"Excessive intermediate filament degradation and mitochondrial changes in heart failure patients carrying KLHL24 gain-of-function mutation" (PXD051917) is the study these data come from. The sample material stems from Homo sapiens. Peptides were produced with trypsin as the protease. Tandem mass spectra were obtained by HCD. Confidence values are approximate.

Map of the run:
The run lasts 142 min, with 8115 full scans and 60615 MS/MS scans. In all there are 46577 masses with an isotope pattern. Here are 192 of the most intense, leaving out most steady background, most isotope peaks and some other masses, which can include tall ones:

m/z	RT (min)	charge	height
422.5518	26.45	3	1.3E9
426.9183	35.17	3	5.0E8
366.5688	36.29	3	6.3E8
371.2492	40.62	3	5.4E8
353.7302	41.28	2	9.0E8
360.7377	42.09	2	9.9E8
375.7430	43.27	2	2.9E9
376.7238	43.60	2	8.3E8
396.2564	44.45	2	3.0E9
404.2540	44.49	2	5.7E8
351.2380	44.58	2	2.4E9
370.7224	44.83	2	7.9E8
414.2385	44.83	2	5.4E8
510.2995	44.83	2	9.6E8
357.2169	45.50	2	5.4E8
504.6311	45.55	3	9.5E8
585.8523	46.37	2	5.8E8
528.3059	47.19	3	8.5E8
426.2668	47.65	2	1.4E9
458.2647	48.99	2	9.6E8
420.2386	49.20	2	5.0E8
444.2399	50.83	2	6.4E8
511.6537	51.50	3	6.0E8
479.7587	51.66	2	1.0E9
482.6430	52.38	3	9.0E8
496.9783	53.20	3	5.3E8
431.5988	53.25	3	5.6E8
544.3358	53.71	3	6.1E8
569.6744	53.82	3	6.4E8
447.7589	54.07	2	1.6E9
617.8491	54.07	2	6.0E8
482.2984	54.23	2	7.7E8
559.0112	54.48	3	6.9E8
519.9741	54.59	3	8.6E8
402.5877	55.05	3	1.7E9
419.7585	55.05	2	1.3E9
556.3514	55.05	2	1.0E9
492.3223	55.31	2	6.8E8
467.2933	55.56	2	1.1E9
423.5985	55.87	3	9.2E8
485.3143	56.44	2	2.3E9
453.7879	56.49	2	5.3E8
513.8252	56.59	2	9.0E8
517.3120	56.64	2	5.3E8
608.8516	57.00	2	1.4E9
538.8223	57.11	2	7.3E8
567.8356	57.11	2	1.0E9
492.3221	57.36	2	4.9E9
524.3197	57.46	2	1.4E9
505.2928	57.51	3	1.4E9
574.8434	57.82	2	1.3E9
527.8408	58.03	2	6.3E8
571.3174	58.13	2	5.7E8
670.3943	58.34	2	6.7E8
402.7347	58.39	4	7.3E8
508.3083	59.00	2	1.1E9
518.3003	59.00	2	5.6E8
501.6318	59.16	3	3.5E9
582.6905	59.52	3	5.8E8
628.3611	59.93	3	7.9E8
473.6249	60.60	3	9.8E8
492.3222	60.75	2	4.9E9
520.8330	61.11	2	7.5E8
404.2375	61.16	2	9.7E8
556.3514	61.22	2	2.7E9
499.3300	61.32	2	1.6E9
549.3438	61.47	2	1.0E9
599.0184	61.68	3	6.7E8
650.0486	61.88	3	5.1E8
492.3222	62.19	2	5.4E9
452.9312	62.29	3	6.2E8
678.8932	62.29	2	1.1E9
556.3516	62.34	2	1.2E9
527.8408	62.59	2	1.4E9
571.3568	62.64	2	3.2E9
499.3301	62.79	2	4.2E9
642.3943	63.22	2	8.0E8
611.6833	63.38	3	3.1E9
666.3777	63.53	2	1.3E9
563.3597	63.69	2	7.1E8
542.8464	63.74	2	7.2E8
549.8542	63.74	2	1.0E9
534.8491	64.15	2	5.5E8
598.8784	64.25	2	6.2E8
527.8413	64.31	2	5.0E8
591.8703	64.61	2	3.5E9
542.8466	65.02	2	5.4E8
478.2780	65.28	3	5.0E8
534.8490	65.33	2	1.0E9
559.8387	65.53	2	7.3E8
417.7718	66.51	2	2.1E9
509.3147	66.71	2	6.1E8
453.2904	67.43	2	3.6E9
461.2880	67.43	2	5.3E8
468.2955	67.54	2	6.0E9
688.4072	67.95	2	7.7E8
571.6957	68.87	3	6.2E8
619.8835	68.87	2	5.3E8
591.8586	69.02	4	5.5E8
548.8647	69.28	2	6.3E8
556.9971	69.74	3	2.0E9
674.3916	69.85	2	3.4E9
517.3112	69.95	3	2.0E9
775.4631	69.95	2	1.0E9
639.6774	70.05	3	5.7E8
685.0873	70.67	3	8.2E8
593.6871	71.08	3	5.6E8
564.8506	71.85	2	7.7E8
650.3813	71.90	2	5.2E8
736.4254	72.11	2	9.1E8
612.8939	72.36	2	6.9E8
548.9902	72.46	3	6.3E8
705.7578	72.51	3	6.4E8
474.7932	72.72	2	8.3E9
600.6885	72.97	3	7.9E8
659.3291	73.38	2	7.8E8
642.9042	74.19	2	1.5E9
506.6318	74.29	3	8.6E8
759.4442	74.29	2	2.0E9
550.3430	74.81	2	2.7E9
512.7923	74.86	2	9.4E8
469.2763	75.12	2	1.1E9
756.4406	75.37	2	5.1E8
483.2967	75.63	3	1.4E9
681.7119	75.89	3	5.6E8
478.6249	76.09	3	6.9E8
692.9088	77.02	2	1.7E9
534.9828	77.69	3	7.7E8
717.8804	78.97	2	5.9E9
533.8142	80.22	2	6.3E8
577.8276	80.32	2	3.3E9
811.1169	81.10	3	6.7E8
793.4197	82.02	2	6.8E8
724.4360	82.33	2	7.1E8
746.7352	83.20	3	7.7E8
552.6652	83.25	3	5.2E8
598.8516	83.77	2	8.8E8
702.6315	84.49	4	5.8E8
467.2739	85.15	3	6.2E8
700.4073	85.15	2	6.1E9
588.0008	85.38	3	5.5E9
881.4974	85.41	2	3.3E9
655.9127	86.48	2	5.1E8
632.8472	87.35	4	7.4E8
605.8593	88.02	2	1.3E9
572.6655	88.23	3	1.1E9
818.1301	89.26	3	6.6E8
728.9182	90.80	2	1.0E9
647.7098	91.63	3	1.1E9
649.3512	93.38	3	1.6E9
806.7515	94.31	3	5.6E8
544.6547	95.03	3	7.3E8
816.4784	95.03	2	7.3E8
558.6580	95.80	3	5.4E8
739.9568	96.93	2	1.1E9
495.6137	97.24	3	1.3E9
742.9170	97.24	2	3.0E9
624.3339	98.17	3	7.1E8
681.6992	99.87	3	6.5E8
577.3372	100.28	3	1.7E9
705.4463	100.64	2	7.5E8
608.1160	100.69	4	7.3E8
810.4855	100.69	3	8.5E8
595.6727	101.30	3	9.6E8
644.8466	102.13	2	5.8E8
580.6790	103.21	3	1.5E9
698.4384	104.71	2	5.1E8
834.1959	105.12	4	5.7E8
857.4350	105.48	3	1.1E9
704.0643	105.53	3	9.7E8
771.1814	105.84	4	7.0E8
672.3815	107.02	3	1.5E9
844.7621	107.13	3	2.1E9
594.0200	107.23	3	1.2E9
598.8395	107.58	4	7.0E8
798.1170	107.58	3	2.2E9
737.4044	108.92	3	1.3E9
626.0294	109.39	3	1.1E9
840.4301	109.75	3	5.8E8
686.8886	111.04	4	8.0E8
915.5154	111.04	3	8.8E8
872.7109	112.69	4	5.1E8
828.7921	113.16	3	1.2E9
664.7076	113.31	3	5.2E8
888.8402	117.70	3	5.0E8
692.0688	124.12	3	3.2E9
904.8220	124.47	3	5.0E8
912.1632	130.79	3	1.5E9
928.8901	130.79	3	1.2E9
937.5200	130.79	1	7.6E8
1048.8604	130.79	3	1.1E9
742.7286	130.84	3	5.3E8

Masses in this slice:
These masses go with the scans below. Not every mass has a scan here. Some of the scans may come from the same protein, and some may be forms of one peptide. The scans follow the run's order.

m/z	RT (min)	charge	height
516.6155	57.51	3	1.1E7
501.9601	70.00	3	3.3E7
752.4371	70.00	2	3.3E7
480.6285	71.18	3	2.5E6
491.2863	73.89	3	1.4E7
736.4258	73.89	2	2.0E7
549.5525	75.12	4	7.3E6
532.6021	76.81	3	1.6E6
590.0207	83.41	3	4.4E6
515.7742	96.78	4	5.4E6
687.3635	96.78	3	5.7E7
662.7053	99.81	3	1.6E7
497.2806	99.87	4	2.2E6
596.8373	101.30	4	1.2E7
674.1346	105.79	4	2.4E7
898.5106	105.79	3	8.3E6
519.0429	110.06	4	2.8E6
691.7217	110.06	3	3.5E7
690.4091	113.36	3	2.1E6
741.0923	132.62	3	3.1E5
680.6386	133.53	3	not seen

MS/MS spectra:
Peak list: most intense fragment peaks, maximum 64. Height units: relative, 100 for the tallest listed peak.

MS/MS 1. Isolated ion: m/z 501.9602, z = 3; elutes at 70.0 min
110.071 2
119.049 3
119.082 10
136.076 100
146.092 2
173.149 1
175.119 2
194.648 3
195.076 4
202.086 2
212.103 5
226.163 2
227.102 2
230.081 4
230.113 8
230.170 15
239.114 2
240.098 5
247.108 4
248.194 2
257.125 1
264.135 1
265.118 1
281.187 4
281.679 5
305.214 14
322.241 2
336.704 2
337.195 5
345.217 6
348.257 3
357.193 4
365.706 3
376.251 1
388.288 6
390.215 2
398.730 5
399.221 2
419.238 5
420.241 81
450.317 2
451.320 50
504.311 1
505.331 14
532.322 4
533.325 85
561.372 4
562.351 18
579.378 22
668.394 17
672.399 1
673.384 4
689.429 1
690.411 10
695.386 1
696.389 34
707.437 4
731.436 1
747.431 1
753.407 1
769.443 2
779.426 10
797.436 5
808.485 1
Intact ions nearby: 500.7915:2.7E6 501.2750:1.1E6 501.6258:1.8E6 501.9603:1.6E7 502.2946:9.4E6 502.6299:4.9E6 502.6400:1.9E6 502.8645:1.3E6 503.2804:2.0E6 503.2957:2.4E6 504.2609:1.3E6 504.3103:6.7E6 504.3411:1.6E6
Peaks accounted for: 136.076 is Y immonium, 212.103 is internal-TQ-H2O, 226.163 is y1++, 230.113 is internal-TQ, 247.108 is internal-YT-H2O, 257.125 is internal-QQ, 265.118 is internal-YT, 281.679 is y2-NH3++, 305.214 is tag ion, 420.241 is b1, 451.320 is y1, 505.331 is a2, 533.325 is b2, 561.372 is y2-H2O, 562.351 is y2-NH3, 579.378 is y2, 668.394 is a3, 689.429 is y3-H2O, 690.411 is y3-NH3, 696.389 is b3, 707.437 is y3, 769.443 is a4, 779.426 is b4-H2O, 797.436 is b4, 808.485 is y4
First choice: [TMTpro]-DLYTQQK[TMTpro] - very high, 99%

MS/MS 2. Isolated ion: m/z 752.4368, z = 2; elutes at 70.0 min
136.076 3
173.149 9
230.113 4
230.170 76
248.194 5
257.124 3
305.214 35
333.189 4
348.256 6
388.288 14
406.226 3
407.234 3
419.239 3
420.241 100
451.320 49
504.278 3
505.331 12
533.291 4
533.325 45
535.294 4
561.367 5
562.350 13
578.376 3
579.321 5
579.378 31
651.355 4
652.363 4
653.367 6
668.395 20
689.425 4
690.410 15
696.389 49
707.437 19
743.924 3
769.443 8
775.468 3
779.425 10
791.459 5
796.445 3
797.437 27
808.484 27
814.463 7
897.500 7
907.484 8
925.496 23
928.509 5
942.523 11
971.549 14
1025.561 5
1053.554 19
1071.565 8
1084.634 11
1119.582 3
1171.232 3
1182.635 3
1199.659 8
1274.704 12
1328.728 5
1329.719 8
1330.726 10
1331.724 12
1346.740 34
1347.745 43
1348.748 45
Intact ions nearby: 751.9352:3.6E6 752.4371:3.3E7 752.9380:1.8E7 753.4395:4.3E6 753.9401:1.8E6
The same neutral mass as scan 1, at another charge and at about the same time. Recurring here: scan 1's b1, b2, b3, b4, y1, y2, y3 and y4.
Peaks accounted for: 136.076 is Y immonium, 230.113 is internal-TQ, 257.124 is internal-QQ, 305.214 is tag ion, 420.241 is b1, 451.320 is y1, 505.331 is a2, 533.325 is b2, 561.367 is y2-H2O, 562.350 is y2-NH3, 579.378 is y2, 668.395 is a3, 689.425 is y3-H2O, 690.410 is y3-NH3, 696.389 is b3, 707.437 is y3, 743.924 is prec-NH3++, 769.443 is a4, 779.425 is b4-H2O, 791.459 is y4-NH3, 797.437 is b4, 808.484 is y4, 897.500 is a5, 907.484 is b5-H2O, 925.496 is b5, 971.549 is y5, 1025.561 is a6, 1053.554 is b6, 1084.634 is y6
First choice: [TMTpro]-DLYTQQK[TMTpro] - very high, 99%

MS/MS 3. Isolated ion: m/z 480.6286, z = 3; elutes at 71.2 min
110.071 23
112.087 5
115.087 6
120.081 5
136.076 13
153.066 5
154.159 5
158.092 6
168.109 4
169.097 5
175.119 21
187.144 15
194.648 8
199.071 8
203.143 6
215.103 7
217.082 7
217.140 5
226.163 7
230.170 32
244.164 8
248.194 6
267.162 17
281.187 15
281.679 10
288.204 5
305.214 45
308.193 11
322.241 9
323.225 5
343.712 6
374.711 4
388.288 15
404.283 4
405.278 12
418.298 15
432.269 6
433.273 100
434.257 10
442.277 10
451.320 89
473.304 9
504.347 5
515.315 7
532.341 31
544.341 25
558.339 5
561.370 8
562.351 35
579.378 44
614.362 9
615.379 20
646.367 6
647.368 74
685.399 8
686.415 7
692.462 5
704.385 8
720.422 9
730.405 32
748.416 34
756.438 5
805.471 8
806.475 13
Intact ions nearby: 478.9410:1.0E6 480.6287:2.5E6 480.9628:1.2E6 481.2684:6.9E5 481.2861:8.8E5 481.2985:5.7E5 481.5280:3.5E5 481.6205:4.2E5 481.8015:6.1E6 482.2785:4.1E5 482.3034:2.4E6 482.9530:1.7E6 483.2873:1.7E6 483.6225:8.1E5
Peaks accounted for: 199.071 is internal-DT-H2O, 215.103 is internal-VD, 217.082 is internal-DT, 226.163 is y1++, 281.679 is y2-NH3++, 305.214 is tag ion, 405.278 is a1, 433.273 is b1, 451.320 is y1, 504.347 is a2, 515.315 is b2-NH3, 532.341 is b2, 561.370 is y2-H2O, 562.351 is y2-NH3, 579.378 is y2, 647.368 is b3, 692.462 is y3, 720.422 is a4, 730.405 is b4-H2O, 748.416 is b4
First choice: [TMTpro]-QVDTLQK[TMTpro] - very high, 98%

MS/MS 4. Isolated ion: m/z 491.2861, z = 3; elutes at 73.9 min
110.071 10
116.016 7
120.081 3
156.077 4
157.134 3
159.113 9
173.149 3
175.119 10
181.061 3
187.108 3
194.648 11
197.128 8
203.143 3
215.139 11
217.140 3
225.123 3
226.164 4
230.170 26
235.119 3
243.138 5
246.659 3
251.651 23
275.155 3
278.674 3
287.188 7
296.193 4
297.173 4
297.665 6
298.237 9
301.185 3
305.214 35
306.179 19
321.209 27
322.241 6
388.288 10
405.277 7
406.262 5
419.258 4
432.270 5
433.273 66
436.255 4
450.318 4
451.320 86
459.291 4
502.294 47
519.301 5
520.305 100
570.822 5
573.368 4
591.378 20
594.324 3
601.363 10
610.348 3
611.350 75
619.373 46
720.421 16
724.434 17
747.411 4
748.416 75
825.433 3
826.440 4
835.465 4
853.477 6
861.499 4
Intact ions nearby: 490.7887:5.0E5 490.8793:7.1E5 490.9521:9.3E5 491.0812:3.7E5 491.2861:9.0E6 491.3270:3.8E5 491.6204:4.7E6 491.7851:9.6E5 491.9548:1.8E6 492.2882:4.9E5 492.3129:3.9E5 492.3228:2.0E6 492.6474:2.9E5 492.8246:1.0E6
Peaks accounted for: 159.113 is internal-SV-CO, 187.108 is internal-SV, 226.164 is y1++, 297.665 is y2-NH3++, 305.214 is tag ion, 306.179 is y2++, 405.277 is a1, 433.273 is b1, 451.320 is y1, 502.294 is b2-H2O, 520.305 is b2, 591.378 is a3, 594.324 is y2-NH3, 601.363 is b3-H2O, 611.350 is y2, 619.373 is b3, 720.421 is a4, 724.434 is y3, 748.416 is b4, 835.465 is y4-H2O, 853.477 is y4, 861.499 is b5
First choice: [TMTpro]-QSVELC[Carbamidomethyl]K[TMTpro] - very high, 99%

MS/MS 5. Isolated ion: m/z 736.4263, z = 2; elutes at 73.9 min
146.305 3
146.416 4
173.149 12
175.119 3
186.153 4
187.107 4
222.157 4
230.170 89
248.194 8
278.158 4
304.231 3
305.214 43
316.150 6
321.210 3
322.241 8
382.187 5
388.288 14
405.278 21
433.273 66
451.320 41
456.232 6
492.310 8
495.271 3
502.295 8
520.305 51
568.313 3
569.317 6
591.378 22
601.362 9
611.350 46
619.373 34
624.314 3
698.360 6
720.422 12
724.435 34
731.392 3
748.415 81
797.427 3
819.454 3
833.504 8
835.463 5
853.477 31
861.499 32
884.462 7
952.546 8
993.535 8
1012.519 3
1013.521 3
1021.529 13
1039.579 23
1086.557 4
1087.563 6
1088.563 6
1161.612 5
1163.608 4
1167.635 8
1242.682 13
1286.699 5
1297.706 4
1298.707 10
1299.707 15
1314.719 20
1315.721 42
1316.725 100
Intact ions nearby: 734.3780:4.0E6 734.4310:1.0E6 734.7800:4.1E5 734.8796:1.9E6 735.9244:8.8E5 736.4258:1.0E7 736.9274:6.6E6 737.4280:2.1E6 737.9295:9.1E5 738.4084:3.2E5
The same neutral mass as scan 4, in a different charge state and at about the same time. Shared peaks include that scan's b2, b3, b4, b5, y1, y2, y3 and y4.
Peaks accounted for: 187.107 is internal-SV, 305.214 is tag ion, 316.150 is internal-SVE, 405.278 is a1, 433.273 is b1, 451.320 is y1, 492.310 is a2, 502.295 is b2-H2O, 520.305 is b2, 591.378 is a3, 601.362 is b3-H2O, 611.350 is y2, 619.373 is b3, 720.422 is a4, 724.435 is y3, 731.392 is b4-NH3, 748.415 is b4, 833.504 is a5, 835.463 is y4-H2O, 853.477 is y4, 861.499 is b5, 952.546 is y5, 993.535 is a6, 1021.529 is b6, 1039.579 is y6
First choice: [TMTpro]-QSVELC[Carbamidomethyl]K[TMTpro] - very high, 99%

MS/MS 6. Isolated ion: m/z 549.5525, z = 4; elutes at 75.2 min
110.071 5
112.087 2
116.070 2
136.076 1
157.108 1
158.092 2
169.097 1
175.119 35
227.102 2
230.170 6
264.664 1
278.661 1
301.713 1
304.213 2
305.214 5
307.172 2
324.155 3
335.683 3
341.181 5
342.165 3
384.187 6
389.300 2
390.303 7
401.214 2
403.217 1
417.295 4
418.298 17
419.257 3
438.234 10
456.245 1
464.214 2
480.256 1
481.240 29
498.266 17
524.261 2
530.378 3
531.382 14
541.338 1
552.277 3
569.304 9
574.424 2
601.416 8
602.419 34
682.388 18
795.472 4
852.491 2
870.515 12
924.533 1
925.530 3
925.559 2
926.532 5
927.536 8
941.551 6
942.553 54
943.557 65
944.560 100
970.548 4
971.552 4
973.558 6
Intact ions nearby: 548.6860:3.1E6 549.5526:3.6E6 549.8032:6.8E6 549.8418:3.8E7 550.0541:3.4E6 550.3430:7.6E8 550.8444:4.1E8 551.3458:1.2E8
Peaks accounted for: 110.071 is H immonium, 112.087 is R-NH3 immonium, 136.076 is Y immonium, 157.108 is y1-H2O, 158.092 is y1-NH3, 175.119 is y1, 278.661 is b2++, 304.213 is y2++, 305.214 is tag ion, 307.172 is b3++, 335.683 is b4++, 419.257 is b1, 524.261 is b7++
First choice: [TMTpro]-NHGGYVDVMPVDK[TMTpro]R - high, 90%

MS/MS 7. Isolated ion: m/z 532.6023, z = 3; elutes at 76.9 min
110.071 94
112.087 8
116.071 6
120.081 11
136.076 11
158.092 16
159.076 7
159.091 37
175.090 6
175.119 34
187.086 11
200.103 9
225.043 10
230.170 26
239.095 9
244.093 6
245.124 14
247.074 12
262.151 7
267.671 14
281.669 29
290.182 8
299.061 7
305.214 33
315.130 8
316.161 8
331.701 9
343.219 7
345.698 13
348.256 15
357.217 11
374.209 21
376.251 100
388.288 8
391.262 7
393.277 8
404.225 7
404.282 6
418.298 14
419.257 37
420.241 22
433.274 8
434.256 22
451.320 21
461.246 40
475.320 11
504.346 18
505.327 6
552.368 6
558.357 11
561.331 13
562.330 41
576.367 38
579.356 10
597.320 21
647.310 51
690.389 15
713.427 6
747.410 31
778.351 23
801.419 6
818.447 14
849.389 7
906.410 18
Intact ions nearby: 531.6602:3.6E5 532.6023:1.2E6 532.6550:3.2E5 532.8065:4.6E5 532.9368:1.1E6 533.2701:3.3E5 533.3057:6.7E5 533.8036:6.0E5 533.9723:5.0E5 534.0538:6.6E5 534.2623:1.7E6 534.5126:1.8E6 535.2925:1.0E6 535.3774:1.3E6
Peaks accounted for: 112.087 is R-NH3 immonium, 158.092 is y1-NH3, 159.076 is internal-AS, 159.091 is W immonium, 175.119 is y1, 200.103 is internal-AGA, 244.093 is internal-DAG, 245.124 is y2-NH3, 247.074 is internal-MD, 262.151 is y2, 305.214 is tag ion, 315.130 is internal-DAGA, 316.161 is y3-NH3, 348.256 is a1, 376.251 is b1, 404.225 is y4, 461.246 is y5, 562.330 is b2, 647.310 is y7, 690.389 is b3, 747.410 is b4, 778.351 is y8, 801.419 is b5-NH3, 818.447 is b5, 849.389 is y9, 906.410 is y10
First choice: [TMTpro]-AWQGAMDAGAASR - very high, 99%

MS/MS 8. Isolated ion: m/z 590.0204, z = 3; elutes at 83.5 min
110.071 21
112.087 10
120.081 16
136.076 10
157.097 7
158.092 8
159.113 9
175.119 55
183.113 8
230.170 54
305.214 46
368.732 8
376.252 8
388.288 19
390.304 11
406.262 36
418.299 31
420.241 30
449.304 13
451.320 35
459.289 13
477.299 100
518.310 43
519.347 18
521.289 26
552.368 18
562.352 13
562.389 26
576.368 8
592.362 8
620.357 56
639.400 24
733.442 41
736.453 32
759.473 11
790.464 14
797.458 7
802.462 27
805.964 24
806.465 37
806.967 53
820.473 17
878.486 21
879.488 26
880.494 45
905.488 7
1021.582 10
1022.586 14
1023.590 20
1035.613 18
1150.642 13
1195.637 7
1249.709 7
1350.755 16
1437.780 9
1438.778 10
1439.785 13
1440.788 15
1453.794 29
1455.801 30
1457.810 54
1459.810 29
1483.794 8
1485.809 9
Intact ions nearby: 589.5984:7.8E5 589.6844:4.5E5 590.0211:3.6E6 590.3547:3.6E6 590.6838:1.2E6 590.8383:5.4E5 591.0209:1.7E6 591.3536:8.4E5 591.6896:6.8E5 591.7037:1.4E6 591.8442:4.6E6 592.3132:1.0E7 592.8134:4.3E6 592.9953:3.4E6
Peaks accounted for: 112.087 is R-NH3 immonium, 158.092 is y1-NH3, 175.119 is y1, 305.214 is tag ion, 368.732 is y3++, 390.304 is a1, 418.299 is b1, 518.310 is y6++, 519.347 is b2, 733.442 is b4, 790.464 is b5, 1035.613 is y6, 1150.642 is y7, 1249.709 is y8, 1350.755 is y9
First choice: [TMTpro]-LTVDGLEK[TMTpro]ER - very high, 99%

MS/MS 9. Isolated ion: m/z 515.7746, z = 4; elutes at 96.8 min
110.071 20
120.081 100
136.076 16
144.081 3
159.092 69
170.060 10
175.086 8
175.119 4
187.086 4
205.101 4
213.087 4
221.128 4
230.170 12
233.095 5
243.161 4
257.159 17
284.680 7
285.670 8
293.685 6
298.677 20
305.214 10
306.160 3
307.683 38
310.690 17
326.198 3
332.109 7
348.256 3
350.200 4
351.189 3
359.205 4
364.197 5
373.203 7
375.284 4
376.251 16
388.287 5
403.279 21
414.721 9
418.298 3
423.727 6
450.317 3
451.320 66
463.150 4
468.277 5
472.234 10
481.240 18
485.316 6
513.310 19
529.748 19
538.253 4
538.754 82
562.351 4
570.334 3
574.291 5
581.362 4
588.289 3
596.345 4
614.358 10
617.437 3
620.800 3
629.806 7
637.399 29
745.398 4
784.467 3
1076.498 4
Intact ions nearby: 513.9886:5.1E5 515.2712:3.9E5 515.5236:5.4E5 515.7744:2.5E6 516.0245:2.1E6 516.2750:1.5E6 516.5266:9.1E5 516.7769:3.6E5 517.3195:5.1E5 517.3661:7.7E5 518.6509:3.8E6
Peaks accounted for: 110.071 is H immonium, 120.081 is F immonium, 159.092 is W immonium, 205.101 is internal-TM-CO, 233.095 is internal-TM, 257.159 is b2++, 298.677 is b3-H2O++, 305.214 is tag ion, 307.683 is b3++, 310.690 is y2-NH3++, 332.109 is internal-TDD, 348.256 is a1, 364.197 is b4-H2O++, 373.203 is b4++, 376.251 is b1, 414.721 is b5-H2O++, 423.727 is b5++, 451.320 is y1, 463.150 is internal-MTDD, 472.234 is b6-H2O++, 481.240 is b6++, 485.316 is a2, 513.310 is b2, 529.748 is b7-H2O++, 538.754 is b7++, 588.289 is b8++, 596.345 is b3-H2O, 614.358 is b3, 629.806 is b9-H2O++, 637.399 is y2, 745.398 is b4, 784.467 is y3, 1076.498 is b7
First choice: [TMTpro]-AHTMTDDVTFWK[TMTpro] - very high, 99%

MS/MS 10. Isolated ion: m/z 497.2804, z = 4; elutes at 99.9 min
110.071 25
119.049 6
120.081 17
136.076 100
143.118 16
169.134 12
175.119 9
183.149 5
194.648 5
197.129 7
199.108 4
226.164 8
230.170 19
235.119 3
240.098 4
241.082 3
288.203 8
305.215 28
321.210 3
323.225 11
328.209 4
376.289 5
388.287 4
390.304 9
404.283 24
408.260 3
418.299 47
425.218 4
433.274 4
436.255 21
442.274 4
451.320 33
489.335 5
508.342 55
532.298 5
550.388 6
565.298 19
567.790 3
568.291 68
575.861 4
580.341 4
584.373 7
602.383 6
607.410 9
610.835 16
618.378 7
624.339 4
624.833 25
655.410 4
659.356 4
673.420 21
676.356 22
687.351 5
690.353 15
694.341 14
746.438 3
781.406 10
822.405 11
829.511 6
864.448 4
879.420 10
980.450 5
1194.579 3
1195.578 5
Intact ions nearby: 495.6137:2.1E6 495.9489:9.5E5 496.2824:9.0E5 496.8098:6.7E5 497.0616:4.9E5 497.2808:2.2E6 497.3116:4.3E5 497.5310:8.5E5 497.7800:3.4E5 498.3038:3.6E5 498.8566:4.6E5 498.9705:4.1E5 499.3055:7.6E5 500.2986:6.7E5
Peaks accounted for: 226.164 is y1++, 305.215 is tag ion, 390.304 is a1, 418.299 is b1, 451.320 is y1, 489.335 is b2, 508.342 is y2, 568.291 is b7++, 607.410 is y3, 610.835 is y8-NH3++, 618.378 is b3, 624.833 is b8++, 676.356 is y9-NH3++, 690.353 is b9++, 864.448 is b5
First choice: [TMTpro]-LAEMDRDLMVGK[TMTpro] - very high, 99%

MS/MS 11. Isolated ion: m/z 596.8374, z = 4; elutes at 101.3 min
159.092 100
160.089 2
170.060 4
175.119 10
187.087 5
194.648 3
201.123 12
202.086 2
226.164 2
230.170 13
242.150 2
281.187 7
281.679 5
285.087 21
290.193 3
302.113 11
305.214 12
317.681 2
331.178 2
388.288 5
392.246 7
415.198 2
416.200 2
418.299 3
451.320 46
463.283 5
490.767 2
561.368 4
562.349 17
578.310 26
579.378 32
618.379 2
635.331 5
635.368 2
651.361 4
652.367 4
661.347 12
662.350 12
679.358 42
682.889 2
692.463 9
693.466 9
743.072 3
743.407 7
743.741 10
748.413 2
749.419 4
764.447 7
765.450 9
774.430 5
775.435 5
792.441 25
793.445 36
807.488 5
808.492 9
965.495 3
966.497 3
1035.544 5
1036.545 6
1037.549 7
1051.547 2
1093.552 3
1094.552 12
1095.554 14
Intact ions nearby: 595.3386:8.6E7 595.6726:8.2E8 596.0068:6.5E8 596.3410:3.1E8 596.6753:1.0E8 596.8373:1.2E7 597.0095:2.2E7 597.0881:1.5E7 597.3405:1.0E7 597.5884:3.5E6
Peaks accounted for: 175.119 is y1, 305.214 is tag ion, 418.299 is b1, 618.379 is b3, 749.419 is b4
First choice: [TMTpro]-LAEMDRDLMVGK[TMTpro]LER - high, 90%

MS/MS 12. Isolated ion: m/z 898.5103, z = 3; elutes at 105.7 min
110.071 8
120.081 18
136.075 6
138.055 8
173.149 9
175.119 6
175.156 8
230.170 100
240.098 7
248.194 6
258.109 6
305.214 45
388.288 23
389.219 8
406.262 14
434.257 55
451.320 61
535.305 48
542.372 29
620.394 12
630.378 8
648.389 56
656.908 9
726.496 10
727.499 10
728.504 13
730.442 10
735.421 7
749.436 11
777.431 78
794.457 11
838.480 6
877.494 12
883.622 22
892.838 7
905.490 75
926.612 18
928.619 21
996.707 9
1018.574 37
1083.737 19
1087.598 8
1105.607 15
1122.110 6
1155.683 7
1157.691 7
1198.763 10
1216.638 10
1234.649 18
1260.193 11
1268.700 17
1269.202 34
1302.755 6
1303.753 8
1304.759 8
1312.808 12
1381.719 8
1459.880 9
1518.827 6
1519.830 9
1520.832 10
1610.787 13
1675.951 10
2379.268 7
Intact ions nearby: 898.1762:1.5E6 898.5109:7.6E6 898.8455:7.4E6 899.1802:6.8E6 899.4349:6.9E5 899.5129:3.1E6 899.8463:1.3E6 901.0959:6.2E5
Peaks accounted for: 120.081 is F immonium, 240.098 is internal-EQ-H2O, 258.109 is internal-EQ, 305.214 is tag ion, 406.262 is a1, 434.257 is b1, 451.320 is y1, 535.305 is b2, 542.372 is y4++, 620.394 is a3, 630.378 is b3-H2O, 648.389 is b3, 656.908 is y6++, 730.442 is y7++, 749.436 is a4, 777.431 is b4, 838.480 is y9++, 877.494 is a5, 883.622 is y2, 892.838 is prec-NH3+++, 905.490 is b5, 996.707 is y3, 1018.574 is b6, 1083.737 is y4, 1087.598 is b7-H2O, 1105.607 is b7, 1122.110 is b14++, 1198.763 is y5, 1216.638 is b8-H2O, 1234.649 is b8, 1312.808 is y6, 1381.719 is b9, 1459.880 is y7, 1610.787 is b11, 1675.951 is y9
First choice: [TMTpro]-ETLEQLSEFNDSLK[TMTpro]K[TMTpro] - very high, 99%

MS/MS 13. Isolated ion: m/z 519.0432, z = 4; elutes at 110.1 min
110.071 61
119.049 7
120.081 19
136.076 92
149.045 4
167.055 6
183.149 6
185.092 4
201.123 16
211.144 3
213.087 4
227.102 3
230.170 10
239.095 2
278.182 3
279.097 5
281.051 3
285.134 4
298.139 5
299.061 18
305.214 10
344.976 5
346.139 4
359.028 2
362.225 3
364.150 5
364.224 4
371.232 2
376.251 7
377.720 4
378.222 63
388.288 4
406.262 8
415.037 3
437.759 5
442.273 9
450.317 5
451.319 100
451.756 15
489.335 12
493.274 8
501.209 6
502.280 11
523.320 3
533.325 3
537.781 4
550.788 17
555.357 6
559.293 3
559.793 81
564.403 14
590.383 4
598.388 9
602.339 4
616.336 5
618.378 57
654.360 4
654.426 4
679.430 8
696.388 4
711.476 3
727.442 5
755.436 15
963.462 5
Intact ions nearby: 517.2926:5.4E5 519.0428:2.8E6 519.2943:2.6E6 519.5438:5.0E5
Peaks accounted for: 110.071 is H immonium, 120.081 is F immonium, 136.076 is Y immonium, 279.097 is internal-YD, 285.134 is internal-HF, 305.214 is tag ion, 346.139 is internal-FTD-H2O, 364.150 is internal-FTD, 376.251 is b1, 378.222 is b4++, 451.319 is y1, 451.756 is b5++, 489.335 is b2, 493.274 is b6-H2O++, 501.209 is internal-HFTD, 502.280 is b6++, 550.788 is b7-H2O++, 559.793 is b7++, 564.403 is y2, 590.383 is a3, 616.336 is b8++, 618.378 is b3, 679.430 is y3, 727.442 is a4, 755.436 is b4
First choice: [TMTpro]-ALEHFTDLYDIK[TMTpro] - very high, 99%

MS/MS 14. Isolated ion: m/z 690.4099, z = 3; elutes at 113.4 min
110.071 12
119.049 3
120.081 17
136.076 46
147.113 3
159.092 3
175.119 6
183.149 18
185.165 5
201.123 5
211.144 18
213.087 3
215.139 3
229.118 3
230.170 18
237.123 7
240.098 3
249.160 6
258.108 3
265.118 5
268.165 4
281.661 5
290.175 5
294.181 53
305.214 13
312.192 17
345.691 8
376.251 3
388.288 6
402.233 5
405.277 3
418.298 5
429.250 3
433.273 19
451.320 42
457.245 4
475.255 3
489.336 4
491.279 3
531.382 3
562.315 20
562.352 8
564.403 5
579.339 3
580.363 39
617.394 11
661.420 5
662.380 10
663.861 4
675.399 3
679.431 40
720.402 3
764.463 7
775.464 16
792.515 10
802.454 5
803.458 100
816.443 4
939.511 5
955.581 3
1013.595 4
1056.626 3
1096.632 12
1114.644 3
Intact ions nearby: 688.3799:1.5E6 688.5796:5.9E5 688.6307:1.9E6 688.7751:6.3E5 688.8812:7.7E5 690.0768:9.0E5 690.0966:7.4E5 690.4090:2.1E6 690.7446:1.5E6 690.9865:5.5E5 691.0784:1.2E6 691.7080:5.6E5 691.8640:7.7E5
Peaks accounted for: 136.076 is Y immonium, 183.149 is internal-IP-CO, 201.123 is internal-VE-CO, 211.144 is internal-IP, 215.139 is internal-LT, 229.118 is internal-VE, 237.123 is internal-TY-CO, 240.098 is internal-EQ-H2O, 258.108 is internal-EQ, 265.118 is internal-TY, 294.181 is internal-PLT-H2O, 305.214 is tag ion, 312.192 is internal-PLT, 405.277 is a1, 433.273 is b1, 451.320 is y1, 475.255 is internal-PLTY, 562.315 is b2, 562.352 is y2-H2O, 580.363 is y2, 661.420 is y3-H2O, 662.380 is a3, 679.431 is y3, 775.464 is a4, 792.515 is y4, 803.458 is b4, 955.581 is y5, 1013.595 is b6, 1056.626 is y6, 1096.632 is b7-H2O, 1114.644 is b7
First choice: [TMTpro]-QEQIPLTYIVEK[TMTpro] - very high, 99%

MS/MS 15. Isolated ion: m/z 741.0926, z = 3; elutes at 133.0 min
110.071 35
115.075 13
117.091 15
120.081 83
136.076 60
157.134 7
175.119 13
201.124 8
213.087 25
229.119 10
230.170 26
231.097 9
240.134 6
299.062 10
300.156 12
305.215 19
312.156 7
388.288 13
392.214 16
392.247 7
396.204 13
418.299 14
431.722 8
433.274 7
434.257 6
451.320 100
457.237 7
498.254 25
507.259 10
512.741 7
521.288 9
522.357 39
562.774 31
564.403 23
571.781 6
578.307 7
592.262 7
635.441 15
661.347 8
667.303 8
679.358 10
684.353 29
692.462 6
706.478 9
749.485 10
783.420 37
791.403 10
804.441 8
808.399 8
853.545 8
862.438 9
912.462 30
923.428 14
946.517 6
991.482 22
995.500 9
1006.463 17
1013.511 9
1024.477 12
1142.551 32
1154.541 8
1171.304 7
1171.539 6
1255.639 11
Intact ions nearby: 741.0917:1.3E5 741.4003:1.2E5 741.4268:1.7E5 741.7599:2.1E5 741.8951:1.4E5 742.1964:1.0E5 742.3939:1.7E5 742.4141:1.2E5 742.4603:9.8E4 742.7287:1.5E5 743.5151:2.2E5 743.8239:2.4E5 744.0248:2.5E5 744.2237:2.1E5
Peaks accounted for: 120.081 is F immonium, 136.076 is Y immonium, 201.124 is internal-VE-CO, 213.087 is internal-ET-H2O, 229.119 is internal-VE, 231.097 is internal-ET, 305.215 is tag ion, 434.257 is b1, 451.320 is y1, 521.288 is b2, 522.357 is y2, 635.441 is y3, 684.353 is b3, 706.478 is y4, 783.420 is b4, 853.545 is y5, 912.462 is b5, 995.500 is b6-H2O, 1013.511 is b6, 1142.551 is b7, 1255.639 is b8
First choice: [TMTpro]-ESYVETELIFALAK[TMTpro] - very high, 99%

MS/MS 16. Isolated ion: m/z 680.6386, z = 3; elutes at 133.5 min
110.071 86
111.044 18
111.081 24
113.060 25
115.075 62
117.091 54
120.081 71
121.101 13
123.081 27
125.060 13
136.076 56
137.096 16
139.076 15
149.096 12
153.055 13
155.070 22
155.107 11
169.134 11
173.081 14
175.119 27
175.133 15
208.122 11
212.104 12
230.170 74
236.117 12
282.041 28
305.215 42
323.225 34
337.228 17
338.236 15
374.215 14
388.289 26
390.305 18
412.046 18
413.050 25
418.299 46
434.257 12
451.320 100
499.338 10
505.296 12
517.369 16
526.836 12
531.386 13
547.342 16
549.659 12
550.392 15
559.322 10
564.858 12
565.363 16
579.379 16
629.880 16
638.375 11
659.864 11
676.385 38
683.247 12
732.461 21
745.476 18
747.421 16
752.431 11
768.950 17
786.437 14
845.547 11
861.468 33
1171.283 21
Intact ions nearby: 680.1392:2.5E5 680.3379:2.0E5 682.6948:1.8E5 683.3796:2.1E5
Peaks accounted for: none
First choice: unidentified

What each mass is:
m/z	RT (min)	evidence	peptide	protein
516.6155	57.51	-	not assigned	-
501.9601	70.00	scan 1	[TMTpro]-DLYTQQK[TMTpro]	LZIC
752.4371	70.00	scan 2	[TMTpro]-DLYTQQK[TMTpro]	LZIC
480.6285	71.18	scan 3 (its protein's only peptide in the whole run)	[TMTpro]-QVDTLQK[TMTpro]	CERT1 (rests on one peptide)
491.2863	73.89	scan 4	[TMTpro]-QSVELC[Carbamidomethyl]K[TMTpro]	CLTC (or a close relative)
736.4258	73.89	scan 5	[TMTpro]-QSVELC[Carbamidomethyl]K[TMTpro]	CLTC (or a close relative)
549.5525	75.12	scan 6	[TMTpro]-NHGGYVDVMPVDK[TMTpro]R	CRISPLD1
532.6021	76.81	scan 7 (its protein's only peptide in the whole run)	[TMTpro]-AWQGAMDAGAASR	SAFB2 (rests on one peptide)
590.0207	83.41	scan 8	[TMTpro]-LTVDGLEK[TMTpro]ER	MAPRE3
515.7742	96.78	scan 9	[TMTpro]-AHTMTDDVTFWK[TMTpro]	CLTC
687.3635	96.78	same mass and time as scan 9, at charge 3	[TMTpro]-AHTMTDDVTFWK[TMTpro]	CLTC
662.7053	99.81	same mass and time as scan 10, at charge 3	[TMTpro]-LAEMDRDLMVGK[TMTpro]	LZIC
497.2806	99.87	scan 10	[TMTpro]-LAEMDRDLMVGK[TMTpro]	LZIC
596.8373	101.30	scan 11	[TMTpro]-LAEMDRDLMVGK[TMTpro]LER	LZIC
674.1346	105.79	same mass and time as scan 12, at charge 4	[TMTpro]-ETLEQLSEFNDSLK[TMTpro]K[TMTpro]	LZIC
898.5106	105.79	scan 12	[TMTpro]-ETLEQLSEFNDSLK[TMTpro]K[TMTpro]	LZIC
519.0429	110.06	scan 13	[TMTpro]-ALEHFTDLYDIK[TMTpro]	CLTC
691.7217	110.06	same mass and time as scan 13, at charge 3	[TMTpro]-ALEHFTDLYDIK[TMTpro]	CLTC
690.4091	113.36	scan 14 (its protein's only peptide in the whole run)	[TMTpro]-QEQIPLTYIVEK[TMTpro]	OMA1 (rests on one peptide)
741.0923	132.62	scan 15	[TMTpro]-ESYVETELIFALAK[TMTpro]	CLTC
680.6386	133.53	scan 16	not assigned	-

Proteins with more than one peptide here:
- Scans 1, 2, 10, 11 and 12: 4 peptides of Protein LZIC (LZIC, Q8WZA0). These scans cover residues 48-62 and 110-131 of its 190 residues.
- Scans 4, 5, 9, 13 and 15: 4 peptides of Clathrin heavy chain 1 (CLTC, Q00610). These scans cover residues 101-112, 626-637, 1166-1179 and 1523-1529 of its 1675 residues. 1 of the peptides could also come from a close relative.